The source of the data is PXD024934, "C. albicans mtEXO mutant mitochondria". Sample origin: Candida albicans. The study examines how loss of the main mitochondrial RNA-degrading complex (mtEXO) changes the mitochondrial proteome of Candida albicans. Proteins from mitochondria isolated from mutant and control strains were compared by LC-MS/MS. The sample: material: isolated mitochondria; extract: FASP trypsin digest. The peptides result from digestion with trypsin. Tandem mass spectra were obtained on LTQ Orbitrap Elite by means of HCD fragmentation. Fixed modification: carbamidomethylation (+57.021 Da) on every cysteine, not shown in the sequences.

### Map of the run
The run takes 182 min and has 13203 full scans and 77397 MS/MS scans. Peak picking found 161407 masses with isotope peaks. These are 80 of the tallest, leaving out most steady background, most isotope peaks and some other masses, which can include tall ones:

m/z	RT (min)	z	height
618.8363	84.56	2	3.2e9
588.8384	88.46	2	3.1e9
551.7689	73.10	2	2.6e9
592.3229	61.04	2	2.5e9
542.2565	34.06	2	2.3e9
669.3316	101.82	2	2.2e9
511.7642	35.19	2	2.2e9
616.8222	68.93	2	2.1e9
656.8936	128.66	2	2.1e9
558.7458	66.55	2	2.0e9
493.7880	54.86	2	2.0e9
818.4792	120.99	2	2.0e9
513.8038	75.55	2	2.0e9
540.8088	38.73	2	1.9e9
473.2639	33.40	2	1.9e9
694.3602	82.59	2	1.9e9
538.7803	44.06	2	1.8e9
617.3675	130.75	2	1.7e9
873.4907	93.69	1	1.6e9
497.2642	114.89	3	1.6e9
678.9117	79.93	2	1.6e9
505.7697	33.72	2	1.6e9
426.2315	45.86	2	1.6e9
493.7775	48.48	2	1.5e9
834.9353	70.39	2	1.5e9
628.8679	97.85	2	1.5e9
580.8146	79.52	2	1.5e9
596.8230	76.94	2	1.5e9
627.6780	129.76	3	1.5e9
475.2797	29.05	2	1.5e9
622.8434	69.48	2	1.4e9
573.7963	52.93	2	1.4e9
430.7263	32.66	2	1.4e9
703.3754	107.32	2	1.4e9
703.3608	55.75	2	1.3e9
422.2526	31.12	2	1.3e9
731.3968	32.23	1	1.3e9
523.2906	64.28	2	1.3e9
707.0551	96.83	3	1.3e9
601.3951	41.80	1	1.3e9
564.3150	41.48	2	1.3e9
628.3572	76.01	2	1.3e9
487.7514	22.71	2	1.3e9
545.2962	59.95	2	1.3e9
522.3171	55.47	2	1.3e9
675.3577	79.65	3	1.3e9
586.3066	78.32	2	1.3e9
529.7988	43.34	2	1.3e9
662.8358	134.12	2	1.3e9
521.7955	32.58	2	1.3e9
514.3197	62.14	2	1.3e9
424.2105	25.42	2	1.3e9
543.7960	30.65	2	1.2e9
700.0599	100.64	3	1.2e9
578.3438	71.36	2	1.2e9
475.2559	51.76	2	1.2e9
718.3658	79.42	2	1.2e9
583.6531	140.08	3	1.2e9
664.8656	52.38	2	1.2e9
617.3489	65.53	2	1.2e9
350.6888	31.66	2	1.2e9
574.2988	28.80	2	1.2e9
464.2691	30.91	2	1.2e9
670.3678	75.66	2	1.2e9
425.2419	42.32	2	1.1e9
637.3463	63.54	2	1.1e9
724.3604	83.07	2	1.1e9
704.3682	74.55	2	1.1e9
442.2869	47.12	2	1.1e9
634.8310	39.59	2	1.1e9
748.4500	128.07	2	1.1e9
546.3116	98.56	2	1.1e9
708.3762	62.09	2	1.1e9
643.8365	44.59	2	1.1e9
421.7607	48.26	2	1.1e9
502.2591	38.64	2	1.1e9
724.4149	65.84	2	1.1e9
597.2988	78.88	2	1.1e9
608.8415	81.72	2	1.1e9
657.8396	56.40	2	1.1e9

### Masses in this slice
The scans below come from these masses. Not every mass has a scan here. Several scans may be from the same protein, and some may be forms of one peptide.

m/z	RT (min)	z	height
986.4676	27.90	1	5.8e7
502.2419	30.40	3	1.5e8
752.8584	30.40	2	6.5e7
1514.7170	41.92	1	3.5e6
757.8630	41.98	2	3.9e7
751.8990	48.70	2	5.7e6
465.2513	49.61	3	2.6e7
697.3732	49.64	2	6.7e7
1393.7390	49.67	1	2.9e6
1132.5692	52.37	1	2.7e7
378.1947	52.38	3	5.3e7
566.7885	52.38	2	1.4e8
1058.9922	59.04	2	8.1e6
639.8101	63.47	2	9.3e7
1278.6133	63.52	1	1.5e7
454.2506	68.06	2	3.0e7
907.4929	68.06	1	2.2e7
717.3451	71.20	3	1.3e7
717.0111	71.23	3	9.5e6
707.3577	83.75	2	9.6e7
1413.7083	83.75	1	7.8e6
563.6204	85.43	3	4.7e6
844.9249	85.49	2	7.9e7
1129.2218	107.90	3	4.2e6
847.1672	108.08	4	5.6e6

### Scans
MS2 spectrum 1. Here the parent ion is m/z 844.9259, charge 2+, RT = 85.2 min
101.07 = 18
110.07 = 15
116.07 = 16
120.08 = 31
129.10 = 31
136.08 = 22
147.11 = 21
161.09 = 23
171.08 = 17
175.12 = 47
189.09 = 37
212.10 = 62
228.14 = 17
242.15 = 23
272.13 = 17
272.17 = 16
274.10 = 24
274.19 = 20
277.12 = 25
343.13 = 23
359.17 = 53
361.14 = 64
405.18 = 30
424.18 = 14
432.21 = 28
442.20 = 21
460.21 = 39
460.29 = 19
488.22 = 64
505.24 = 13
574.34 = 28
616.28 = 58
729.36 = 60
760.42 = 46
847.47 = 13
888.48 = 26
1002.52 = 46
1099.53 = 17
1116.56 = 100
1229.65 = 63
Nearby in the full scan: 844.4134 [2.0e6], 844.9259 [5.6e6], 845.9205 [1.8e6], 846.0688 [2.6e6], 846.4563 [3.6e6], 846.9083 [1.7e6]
What each peak is:
175.12	y1+ +R
274.19	y2+ +V
460.29	y4+ +SV
574.34	y5+ +N
760.42	y6+ +W
888.48	y7+ +Q
1002.52	y8+ +N
1116.56	y9+ +N
1229.65	y10+ +I
189.09	b2+ +ST
361.14	b4+ +GD
460.21	b5+ +V
1099.53	y9-NH3+
171.08	b2-H2O+
343.13	b4-H2O+
442.20	b5-H2O+
161.09	a2+
432.21	a5+
228.14	int. IN
272.13	int. GDV
274.10	int. TGD
101.07	Q immonium
Top hit: STGDVINNQWNSVVR, 99%

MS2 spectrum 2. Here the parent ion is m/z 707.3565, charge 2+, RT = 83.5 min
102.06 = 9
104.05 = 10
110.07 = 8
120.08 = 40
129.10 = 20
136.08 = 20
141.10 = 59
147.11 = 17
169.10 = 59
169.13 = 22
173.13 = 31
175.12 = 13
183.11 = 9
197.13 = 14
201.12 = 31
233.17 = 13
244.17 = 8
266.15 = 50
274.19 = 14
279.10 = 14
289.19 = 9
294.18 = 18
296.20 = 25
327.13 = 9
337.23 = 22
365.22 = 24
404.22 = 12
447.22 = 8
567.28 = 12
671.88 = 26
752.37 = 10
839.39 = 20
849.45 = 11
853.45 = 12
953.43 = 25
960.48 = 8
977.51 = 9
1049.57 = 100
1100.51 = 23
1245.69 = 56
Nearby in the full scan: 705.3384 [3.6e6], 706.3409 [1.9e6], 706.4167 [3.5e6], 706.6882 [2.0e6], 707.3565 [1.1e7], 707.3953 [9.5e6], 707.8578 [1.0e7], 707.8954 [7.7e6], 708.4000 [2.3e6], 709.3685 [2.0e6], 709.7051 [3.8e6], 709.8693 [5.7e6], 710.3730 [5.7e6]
What each peak is:
147.11	y1+ +K
289.19	y3+ +AA
404.22	y4+ +D
567.28	y5+ +Y
752.37	y7+ +NA
839.39	y8+ +S
953.43	y9+ +N
1100.51	y10+ +F
201.12	b2+ +LS
129.10	y1-H2O+
183.11	b2-H2O+
296.20	b3-H2O+
173.13	a2+
120.08	F immonium
136.08	Y immonium
Top hit: LSIFNSNAYDAAK, 99%
Another precursor seems to contribute: APPVPVYSISEVR (2+), giving b2+ 169.10, y1+ 175.12, b3+ 266.15, y2+ 274.19, b4+ 365.22, y7+ 853.45, y9+ 1049.57, y11+ 1245.69

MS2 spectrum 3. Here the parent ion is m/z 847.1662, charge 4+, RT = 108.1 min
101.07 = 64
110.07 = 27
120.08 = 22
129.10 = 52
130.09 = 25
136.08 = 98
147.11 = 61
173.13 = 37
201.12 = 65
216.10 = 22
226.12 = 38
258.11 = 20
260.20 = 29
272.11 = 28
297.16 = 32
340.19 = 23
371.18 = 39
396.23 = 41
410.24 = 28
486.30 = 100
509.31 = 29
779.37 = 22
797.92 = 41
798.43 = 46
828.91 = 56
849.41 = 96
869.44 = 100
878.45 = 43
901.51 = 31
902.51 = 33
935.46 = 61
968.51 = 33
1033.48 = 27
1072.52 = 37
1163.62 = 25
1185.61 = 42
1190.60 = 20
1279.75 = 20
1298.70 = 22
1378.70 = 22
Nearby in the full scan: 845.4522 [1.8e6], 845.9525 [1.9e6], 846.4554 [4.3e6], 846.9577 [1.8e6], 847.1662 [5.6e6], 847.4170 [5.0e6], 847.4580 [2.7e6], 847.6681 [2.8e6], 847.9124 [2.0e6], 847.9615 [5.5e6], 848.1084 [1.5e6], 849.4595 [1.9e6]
What each peak is:
147.11	y1+ +K
260.20	y2+ +I
869.44	y8+
968.51	y9+ +V
779.37	b7+
878.45	b8+ +V
828.91	b15++
935.46	b17++ +VN
129.10	y1-H2O+
130.09	y1-NH3+
1072.52	b19-NH3++
101.07	Q immonium
110.07	H immonium
136.08	Y immonium
Top hit: VDEAHQVVLDVHDQAVNYQEQVGSQYSSIK, 90%

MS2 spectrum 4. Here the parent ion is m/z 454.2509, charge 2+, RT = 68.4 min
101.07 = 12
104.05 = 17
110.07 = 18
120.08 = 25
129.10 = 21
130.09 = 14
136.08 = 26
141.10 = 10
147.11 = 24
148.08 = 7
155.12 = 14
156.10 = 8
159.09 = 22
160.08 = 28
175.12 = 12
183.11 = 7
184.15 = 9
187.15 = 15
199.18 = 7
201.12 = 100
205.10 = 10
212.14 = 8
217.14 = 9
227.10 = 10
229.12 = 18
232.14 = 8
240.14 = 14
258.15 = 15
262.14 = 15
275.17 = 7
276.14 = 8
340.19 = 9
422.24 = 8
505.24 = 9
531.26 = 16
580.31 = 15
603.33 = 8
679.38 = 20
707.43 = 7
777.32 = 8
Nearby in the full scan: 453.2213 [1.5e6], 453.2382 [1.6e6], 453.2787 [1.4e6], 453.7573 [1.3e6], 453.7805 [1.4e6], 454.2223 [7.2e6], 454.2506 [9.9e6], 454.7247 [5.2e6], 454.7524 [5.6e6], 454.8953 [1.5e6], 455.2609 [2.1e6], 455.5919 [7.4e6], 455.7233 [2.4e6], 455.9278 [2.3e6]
What each peak is:
147.11	y1+ +K
275.17	y2+ +Q
422.24	y3+ +F
580.31	y5+ +SA
679.38	y6+ +V
229.12	b2+ +DI
129.10	y1-H2O+
130.09	y1-NH3+
258.15	y2-NH3+
201.12	a2+
276.14	int. FQ
101.07	Q immonium
120.08	F immonium
Top hit: DIVSAFQK, 99%

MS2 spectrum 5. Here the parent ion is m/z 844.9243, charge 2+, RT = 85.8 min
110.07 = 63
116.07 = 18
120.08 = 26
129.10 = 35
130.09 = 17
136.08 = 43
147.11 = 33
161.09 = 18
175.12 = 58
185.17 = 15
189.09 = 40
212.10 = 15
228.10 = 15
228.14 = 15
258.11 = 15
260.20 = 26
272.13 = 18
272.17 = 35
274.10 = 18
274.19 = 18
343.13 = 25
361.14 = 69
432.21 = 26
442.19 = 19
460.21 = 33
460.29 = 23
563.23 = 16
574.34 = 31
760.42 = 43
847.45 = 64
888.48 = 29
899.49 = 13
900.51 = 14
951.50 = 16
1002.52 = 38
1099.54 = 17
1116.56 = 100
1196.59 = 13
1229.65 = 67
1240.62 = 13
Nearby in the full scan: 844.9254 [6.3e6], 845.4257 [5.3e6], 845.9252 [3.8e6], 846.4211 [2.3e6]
The same precursor as scan 1. Shared peaks include scan 1's y2+, y4+, y5+, y6+, y7+, y8+, y9+ and y10+.
What each peak is:
175.12	y1+ +R
274.19	y2+ +V
460.29	y4+ +SV
574.34	y5+ +N
760.42	y6+ +W
888.48	y7+ +Q
1002.52	y8+ +N
1116.56	y9+ +N
1229.65	y10+ +I
189.09	b2+ +ST
361.14	b4+ +GD
460.21	b5+ +V
1099.54	y9-NH3+
228.10	b3-H2O+
343.13	b4-H2O+
442.19	b5-H2O+
161.09	a2+
432.21	a5+
228.14	int. IN
272.13	int. GDV
274.10	int. TGD
Top hit: STGDVINNQWNSVVR, 99%

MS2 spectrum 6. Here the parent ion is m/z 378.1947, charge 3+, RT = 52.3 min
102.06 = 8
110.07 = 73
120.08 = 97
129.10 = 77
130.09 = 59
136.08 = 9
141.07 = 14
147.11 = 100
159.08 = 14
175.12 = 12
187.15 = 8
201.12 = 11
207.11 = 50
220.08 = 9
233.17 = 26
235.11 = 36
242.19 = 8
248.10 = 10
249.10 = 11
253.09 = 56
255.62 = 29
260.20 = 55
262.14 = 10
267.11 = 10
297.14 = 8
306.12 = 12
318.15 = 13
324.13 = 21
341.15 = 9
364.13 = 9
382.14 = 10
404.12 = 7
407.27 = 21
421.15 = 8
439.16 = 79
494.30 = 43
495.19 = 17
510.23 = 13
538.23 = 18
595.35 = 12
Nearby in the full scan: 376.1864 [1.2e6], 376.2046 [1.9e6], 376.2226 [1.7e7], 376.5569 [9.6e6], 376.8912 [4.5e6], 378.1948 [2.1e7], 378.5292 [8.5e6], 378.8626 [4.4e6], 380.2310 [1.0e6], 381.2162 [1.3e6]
What each peak is:
147.11	y1+ +K
260.20	y2+ +I
407.27	y3+ +F
494.30	y4+ +S
595.35	y5+ +T
324.13	b3+ +GEH
439.16	b4+ +D
220.08	b4++
538.23	b5+ +V
129.10	y1-H2O+
130.09	y1-NH3+
242.19	y2-H2O+
421.15	b4-H2O+
159.08	a2+
510.23	a5+
201.12	int. VT
207.11	int. SF-CO
235.11	int. SF
249.10	int. EH-H2O
253.09	int. HD
267.11	int. EH
364.13	int. EHD-H2O
382.14	int. EHD
102.06	E immonium
110.07	H immonium
120.08	F immonium
Top hit: GEHDVTSFIK, 99%

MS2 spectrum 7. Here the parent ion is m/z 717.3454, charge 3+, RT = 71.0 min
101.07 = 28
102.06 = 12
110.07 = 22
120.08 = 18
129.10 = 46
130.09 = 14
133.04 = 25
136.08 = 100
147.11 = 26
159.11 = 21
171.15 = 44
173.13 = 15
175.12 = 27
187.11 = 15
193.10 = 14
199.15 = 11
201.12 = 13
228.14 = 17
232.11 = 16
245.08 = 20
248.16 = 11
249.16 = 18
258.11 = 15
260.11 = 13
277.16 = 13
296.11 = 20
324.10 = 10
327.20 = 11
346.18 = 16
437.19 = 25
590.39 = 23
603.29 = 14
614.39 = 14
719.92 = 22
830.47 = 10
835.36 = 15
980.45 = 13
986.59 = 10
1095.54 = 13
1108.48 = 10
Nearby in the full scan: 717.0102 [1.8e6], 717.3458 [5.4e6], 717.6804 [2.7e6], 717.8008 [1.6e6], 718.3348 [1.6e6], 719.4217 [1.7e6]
What each peak is:
147.11	y1+ +K
248.16	y2+ +T
1095.54	y10+
199.15	b2+ +VV
327.20	b3+ +Q
129.10	y1-H2O+
130.09	y1-NH3+
171.15	a2+
258.11	int. DAA
101.07	Q immonium
102.06	E immonium
120.08	F immonium
136.08	Y immonium
Top hit: VVQEYYNSAGDAAKEEFTK via the M+1 peak, 90%

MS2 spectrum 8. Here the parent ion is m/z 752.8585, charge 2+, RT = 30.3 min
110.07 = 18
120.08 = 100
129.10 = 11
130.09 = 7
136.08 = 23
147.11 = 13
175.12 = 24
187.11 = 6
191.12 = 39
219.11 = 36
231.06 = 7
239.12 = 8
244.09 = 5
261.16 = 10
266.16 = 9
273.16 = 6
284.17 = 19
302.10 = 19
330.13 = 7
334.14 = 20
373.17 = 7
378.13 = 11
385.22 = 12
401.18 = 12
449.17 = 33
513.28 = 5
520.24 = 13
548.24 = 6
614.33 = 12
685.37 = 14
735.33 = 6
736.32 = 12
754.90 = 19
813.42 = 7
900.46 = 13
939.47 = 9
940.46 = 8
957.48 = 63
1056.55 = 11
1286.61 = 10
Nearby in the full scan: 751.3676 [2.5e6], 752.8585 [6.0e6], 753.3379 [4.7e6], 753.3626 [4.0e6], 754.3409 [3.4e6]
What each peak is:
147.11	y1+ +K
284.17	y2+ +H
385.22	y3+ +T
513.28	y4+ +Q
614.33	y5+ +T
685.37	y6+ +A
813.42	y7+ +Q
900.46	y8+ +S
957.48	y9+ +G
1056.55	y10+ +V
1286.61	y12+ +DD
219.11	b2+ +FA
334.14	b3+ +D
449.17	b4+ +D
548.24	b5+ +V
129.10	y1-H2O+
130.09	y1-NH3+
266.16	y2-H2O+
939.47	y9-H2O+
940.46	y9-NH3+
191.12	a2+
520.24	a5+
231.06	int. DD
239.12	int. TH
302.10	int. ADD
330.13	int. DDV
110.07	H immonium
120.08	F immonium
Top hit: FADDVGSQATQTHK, 99%

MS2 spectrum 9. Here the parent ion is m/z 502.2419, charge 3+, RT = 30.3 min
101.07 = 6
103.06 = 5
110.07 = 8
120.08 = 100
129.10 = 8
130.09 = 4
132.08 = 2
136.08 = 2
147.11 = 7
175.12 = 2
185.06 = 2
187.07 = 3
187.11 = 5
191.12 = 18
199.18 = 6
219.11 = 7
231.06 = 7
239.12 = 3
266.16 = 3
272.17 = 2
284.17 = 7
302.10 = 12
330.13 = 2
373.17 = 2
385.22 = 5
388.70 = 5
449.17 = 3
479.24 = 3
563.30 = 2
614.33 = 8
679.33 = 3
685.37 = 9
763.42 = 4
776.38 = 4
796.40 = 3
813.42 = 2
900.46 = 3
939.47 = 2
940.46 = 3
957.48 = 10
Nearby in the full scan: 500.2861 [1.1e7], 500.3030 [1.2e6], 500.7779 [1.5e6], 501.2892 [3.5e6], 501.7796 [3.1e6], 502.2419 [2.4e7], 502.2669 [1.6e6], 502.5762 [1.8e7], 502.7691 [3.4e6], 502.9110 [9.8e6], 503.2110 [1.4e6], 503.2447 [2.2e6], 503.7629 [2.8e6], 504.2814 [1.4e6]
Same neutral mass as scan 8, in a different charge state and at about the same time. The peaks in common include scan 8's y1+, y2+, y3+, y5+, y6+, y7+, y8+ and y9+.
What each peak is:
147.11	y1+ +K
284.17	y2+ +H
385.22	y3+ +T
614.33	y5+ +TQ
685.37	y6+ +A
813.42	y7+ +Q
900.46	y8+ +S
957.48	y9+ +G
479.24	y9++
679.33	y13++
219.11	b2+ +FA
449.17	b4+ +DD
129.10	y1-H2O+
130.09	y1-NH3+
266.16	y2-H2O+
796.40	y7-NH3+
939.47	y9-H2O+
191.12	a2+
187.07	int. AD
231.06	int. DD
239.12	int. TH
302.10	int. ADD
330.13	int. DDV
101.07	Q immonium
110.07	H immonium
120.08	F immonium
Top hit: FADDVGSQATQTHK, 99%

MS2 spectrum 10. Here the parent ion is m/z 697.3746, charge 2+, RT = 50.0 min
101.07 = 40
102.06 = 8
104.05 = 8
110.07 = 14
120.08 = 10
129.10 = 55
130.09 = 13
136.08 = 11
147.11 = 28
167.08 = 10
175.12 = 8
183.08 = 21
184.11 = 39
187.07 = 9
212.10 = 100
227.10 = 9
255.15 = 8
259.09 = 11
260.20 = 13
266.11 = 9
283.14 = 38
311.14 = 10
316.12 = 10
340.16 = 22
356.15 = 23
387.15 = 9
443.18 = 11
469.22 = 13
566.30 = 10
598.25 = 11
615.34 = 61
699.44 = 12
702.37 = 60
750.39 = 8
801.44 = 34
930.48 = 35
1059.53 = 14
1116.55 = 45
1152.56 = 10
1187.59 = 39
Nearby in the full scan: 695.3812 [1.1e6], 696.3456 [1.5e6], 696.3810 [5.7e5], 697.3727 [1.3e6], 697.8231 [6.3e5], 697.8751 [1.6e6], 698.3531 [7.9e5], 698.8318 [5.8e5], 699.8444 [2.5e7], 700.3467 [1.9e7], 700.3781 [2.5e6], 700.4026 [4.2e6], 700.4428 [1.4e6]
What each peak is:
147.11	y1+ +K
566.30	y5+
1152.56	y10+
129.10	y1-H2O+
130.09	y1-NH3+
101.07	Q immonium
102.06	E immonium
120.08	F immonium
Top hit: KLTEDQISQGFK, 90%

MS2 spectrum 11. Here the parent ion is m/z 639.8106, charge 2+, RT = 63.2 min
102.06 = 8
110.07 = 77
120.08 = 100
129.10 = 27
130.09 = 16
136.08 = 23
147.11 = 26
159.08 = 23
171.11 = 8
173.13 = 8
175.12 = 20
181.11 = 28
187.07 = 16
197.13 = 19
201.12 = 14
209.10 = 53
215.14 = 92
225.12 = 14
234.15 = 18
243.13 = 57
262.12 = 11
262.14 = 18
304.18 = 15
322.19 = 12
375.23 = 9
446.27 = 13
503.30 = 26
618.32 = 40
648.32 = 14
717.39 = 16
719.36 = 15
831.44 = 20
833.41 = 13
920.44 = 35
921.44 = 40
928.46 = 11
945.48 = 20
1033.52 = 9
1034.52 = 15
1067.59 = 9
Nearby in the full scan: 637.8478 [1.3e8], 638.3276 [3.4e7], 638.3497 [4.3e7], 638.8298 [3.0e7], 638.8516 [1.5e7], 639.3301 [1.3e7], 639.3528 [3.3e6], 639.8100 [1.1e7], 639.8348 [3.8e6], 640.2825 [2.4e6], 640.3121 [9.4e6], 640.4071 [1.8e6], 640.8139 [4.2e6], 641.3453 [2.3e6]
What each peak is:
175.12	y1+ +R
503.30	y4+ +SQI
618.32	y5+ +D
717.39	y6+ +V
831.44	y7+ +N
945.48	y8+ +N
187.07	b2+ +DA
928.46	y8-NH3+
159.08	a2+
120.08	F immonium
Top hit: DAFNNVDSQIR, 99%

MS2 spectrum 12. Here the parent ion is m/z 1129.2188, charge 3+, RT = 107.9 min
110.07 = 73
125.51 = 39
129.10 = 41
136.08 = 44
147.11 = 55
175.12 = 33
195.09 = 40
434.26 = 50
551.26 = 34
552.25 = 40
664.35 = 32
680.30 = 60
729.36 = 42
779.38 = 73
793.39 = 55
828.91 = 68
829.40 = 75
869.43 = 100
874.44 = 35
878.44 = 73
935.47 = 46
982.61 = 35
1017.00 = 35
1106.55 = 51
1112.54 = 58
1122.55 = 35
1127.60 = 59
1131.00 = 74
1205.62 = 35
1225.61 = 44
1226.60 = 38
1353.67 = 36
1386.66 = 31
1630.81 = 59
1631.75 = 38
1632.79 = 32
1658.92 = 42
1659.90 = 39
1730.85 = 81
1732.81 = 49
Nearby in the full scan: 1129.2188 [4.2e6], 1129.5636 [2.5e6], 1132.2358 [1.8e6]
Same neutral mass as scan 3, in a different charge state and at about the same time. The peaks in common include that scan's b7+, b8+, b15++, b17++, y1+ and y8+.
What each peak is:
147.11	y1+ +K
434.26	y4+ +SSI
869.43	y8+
1225.61	y11+ +EQV
1353.67	y12+ +Q
1630.81	y14+ +NY
552.25	b5+
680.30	b6+ +Q
779.38	b7+ +V
878.44	b8+ +V
1106.55	b10+ +LD
1205.62	b11+ +V
729.36	b13++ +HD
793.39	b14++ +Q
828.91	b15++ +A
935.47	b17++ +VN
1017.00	b18++ +Y
129.10	y1-H2O+
1386.66	b25-NH3++
110.07	H immonium
136.08	Y immonium
Top hit: VDEAHQVVLDVHDQAVNYQEQVGSQYSSIK, 99%

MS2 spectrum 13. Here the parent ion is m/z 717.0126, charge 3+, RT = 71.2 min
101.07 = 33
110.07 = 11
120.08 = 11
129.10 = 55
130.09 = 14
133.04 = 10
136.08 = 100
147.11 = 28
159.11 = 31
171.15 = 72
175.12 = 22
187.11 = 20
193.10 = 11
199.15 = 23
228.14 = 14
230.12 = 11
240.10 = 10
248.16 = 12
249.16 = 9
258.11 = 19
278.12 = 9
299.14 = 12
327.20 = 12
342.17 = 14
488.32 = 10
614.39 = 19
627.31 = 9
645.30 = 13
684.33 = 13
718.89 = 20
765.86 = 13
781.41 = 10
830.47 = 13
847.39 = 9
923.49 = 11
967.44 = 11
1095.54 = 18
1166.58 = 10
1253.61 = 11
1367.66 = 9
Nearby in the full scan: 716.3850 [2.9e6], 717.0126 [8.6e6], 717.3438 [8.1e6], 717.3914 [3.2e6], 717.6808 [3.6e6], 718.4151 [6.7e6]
What each peak is:
147.11	y1+ +K
248.16	y2+ +T
781.41	y6+
923.49	y8+ +AA
1095.54	y10+ +GD
1166.58	y11+ +A
1253.61	y12+ +S
627.31	y12++
1367.66	y13+ +N
684.33	y13++
765.86	y14++ +Y
847.39	y15++ +Y
199.15	b2+ +VV
327.20	b3+ +Q
129.10	y1-H2O+
130.09	y1-NH3+
967.44	y17-NH3++
171.15	a2+
228.14	int. VQ
230.12	int. QE-CO
240.10	int. QE-H2O
258.11	int. QE
278.12	int. YN
101.07	Q immonium
120.08	F immonium
136.08	Y immonium
Top hit: VVQEYYNSAGDAAKEEFTK, 99%

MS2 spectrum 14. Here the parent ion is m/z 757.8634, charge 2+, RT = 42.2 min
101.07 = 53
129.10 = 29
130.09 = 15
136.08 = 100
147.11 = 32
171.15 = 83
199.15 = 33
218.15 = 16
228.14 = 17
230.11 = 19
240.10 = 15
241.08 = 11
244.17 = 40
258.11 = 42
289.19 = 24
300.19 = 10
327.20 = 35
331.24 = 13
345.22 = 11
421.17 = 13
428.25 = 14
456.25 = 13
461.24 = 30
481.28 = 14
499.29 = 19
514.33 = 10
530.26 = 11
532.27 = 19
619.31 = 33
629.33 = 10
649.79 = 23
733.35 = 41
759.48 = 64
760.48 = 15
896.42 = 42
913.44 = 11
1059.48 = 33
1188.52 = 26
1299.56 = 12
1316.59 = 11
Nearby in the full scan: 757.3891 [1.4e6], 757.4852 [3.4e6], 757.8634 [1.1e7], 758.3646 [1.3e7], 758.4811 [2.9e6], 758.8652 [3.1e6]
Relative to scan 13, the neutral mass is about 634.30 Da lighter. The peaks in common include that scan's b2+, b3+ and y1+. Moved by the same mass: scan 13's y8+ to 289.19 (y3+ here), y10+ to 461.24 (y5+ here), y11+ to 532.27 (y6+ here), y13+ to 733.35 (y8+ here).
What each peak is:
147.11	y1+ +K
218.15	y2+ +A
289.19	y3+ +A
461.24	y5+ +GD
532.27	y6+ +A
733.35	y8+ +NS
1059.48	y10+ +YY
1188.52	y11+ +E
1316.59	y12+ +Q
199.15	b2+ +VV
327.20	b3+ +Q
456.25	b4+ +E
619.31	b5+ +Y
896.42	b7+ +YN
129.10	y1-H2O+
130.09	y1-NH3+
1299.56	y12-NH3+
649.79	y12-H2O++
171.15	a2+
428.25	a4+
228.14	int. VQ
230.11	int. QE-CO
240.10	int. QE-H2O
258.11	int. QE
421.17	int. QEY
101.07	Q immonium
136.08	Y immonium
Top hit: VVQEYYNSAGDAAK, 99%

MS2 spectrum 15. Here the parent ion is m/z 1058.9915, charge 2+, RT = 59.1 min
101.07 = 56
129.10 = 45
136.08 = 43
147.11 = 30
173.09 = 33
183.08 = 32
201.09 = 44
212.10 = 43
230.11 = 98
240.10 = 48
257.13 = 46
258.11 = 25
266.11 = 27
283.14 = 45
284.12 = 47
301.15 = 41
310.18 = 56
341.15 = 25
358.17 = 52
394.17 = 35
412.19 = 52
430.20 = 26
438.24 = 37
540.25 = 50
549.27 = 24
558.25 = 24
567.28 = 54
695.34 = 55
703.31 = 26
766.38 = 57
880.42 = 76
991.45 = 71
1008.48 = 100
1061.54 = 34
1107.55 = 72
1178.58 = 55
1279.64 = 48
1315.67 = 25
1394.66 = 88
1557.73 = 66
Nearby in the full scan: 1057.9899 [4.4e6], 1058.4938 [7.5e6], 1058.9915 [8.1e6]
What each peak is:
147.11	y1+ +K
310.18	y2+ +Y
438.24	y3+ +Q
567.28	y4+ +E
695.34	y5+ +Q
766.38	y6+ +A
880.42	y7+ +N
1008.48	y8+ +Q
1107.55	y9+ +V
1178.58	y10+ +A
1279.64	y11+ +T
1394.66	y12+ +D
1557.73	y13+ +Y
201.09	b2+ +EA
430.20	b4+ +TQ
558.25	b5+ +Q
129.10	y1-H2O+
549.27	y4-H2O+
991.45	y8-NH3+
183.08	b2-H2O+
284.12	b3-H2O+
412.19	b4-H2O+
540.25	b5-H2O+
703.31	b6-H2O+
173.09	a2+
212.10	int. TQ-H2O
230.11	int. TQ
240.10	int. QE-H2O
257.13	int. QQ
258.11	int. QE
283.14	int. ATQ-H2O
301.15	int. ATQ
358.17	int. TQQ
101.07	Q immonium
136.08	Y immonium
Top hit: EATQQYDTAVQNAQEQYK via the M+2 peak, 99%

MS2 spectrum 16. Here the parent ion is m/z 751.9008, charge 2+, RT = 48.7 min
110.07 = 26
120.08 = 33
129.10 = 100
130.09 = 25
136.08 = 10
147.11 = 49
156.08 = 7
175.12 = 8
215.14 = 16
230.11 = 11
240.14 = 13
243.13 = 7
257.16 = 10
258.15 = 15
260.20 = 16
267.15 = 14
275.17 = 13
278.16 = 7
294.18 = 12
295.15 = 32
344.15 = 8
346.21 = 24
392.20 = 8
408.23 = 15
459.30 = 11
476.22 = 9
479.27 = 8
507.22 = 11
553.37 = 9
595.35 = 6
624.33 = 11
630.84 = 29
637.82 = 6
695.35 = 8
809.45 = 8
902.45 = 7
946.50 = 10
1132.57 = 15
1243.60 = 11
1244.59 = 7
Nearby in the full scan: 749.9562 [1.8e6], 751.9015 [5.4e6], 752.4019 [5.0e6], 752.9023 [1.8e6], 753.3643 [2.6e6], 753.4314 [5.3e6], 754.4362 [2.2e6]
Compared with scan 6, this peptide measures about 370.22 Da heavier. The peaks in common include that scan's y1+, y2+ and y5+.
What each peak is:
147.11	y1+ +K
260.20	y2+ +I
595.35	y5+ +TSF
809.45	y7+ +DV
946.50	y8+ +H
1132.57	y10+ +GE
630.84	y11++ +K
695.35	y12++ +E
243.13	b2+ +LE
1243.60	b11+
129.10	y1-H2O+
130.09	y1-NH3+
215.14	a2+
240.14	int. EK-H2O
258.15	int. EK
110.07	H immonium
120.08	F immonium
Top hit: LEKGEHDVTSFIK, 99%

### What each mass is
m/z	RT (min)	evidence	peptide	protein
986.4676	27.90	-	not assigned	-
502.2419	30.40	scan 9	FADDVGSQATQTHK	Meiotic sister chromatid recombination protein 1 (A0A1D8PTW2)
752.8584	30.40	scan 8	FADDVGSQATQTHK	Meiotic sister chromatid recombination protein 1 (A0A1D8PTW2)
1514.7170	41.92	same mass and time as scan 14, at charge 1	VVQEYYNSAGDAAK	Meiotic sister chromatid recombination protein 1 (A0A1D8PTW2)
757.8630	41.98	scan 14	VVQEYYNSAGDAAK	Meiotic sister chromatid recombination protein 1 (A0A1D8PTW2)
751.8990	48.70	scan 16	LEKGEHDVTSFIK	Meiotic sister chromatid recombination protein 1 (A0A1D8PTW2)
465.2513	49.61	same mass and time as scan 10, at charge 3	KLTEDQISQGFK	Meiotic sister chromatid recombination protein 1 (A0A1D8PTW2)
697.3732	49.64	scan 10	KLTEDQISQGFK	Meiotic sister chromatid recombination protein 1 (A0A1D8PTW2)
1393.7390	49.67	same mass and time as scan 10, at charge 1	KLTEDQISQGFK	Meiotic sister chromatid recombination protein 1 (A0A1D8PTW2)
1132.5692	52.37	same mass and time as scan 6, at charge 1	GEHDVTSFIK	Meiotic sister chromatid recombination protein 1 (A0A1D8PTW2)
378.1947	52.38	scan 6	GEHDVTSFIK	Meiotic sister chromatid recombination protein 1 (A0A1D8PTW2)
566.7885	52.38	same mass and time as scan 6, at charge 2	GEHDVTSFIK	Meiotic sister chromatid recombination protein 1 (A0A1D8PTW2)
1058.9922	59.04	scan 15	EATQQYDTAVQNAQEQYK via the M+2 peak	Meiotic sister chromatid recombination protein 1 (A0A1D8PTW2)
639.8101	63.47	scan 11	DAFNNVDSQIR	Meiotic sister chromatid recombination protein 1 (A0A1D8PTW2)
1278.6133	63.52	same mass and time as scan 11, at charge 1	DAFNNVDSQIR	Meiotic sister chromatid recombination protein 1 (A0A1D8PTW2)
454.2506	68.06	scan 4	DIVSAFQK	Meiotic sister chromatid recombination protein 1 (A0A1D8PTW2)
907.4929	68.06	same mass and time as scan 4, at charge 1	DIVSAFQK	Meiotic sister chromatid recombination protein 1 (A0A1D8PTW2)
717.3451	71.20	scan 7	VVQEYYNSAGDAAKEEFTK via the M+1 peak	Meiotic sister chromatid recombination protein 1 (A0A1D8PTW2)
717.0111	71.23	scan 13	VVQEYYNSAGDAAKEEFTK	Meiotic sister chromatid recombination protein 1 (A0A1D8PTW2)
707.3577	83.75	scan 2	LSIFNSNAYDAAK	Meiotic sister chromatid recombination protein 1 (A0A1D8PTW2)
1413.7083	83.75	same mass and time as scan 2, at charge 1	LSIFNSNAYDAAK	Meiotic sister chromatid recombination protein 1 (A0A1D8PTW2)
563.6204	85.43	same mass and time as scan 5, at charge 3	STGDVINNQWNSVVR	Meiotic sister chromatid recombination protein 1 (A0A1D8PTW2)
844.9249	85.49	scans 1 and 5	STGDVINNQWNSVVR	Meiotic sister chromatid recombination protein 1 (A0A1D8PTW2)
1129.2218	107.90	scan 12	VDEAHQVVLDVHDQAVNYQEQVGSQYSSIK	Meiotic sister chromatid recombination protein 1 (A0A1D8PTW2)
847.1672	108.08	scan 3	VDEAHQVVLDVHDQAVNYQEQVGSQYSSIK	Meiotic sister chromatid recombination protein 1 (A0A1D8PTW2)

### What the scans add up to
- Scans 1, 2, 3, 4, 5, 6, 7, 8, 9, 10, 11, 12, 13, 14, 15 and 16: 12 peptides of Meiotic sister chromatid recombination protein 1 (CAALFM_CR09140CA, A0A1D8PTW2). These scans cover residues 397-404, 415-425, 449-479, 506-518, 565-594, 607-624, 633-646 and 674-701 of its 788 residues.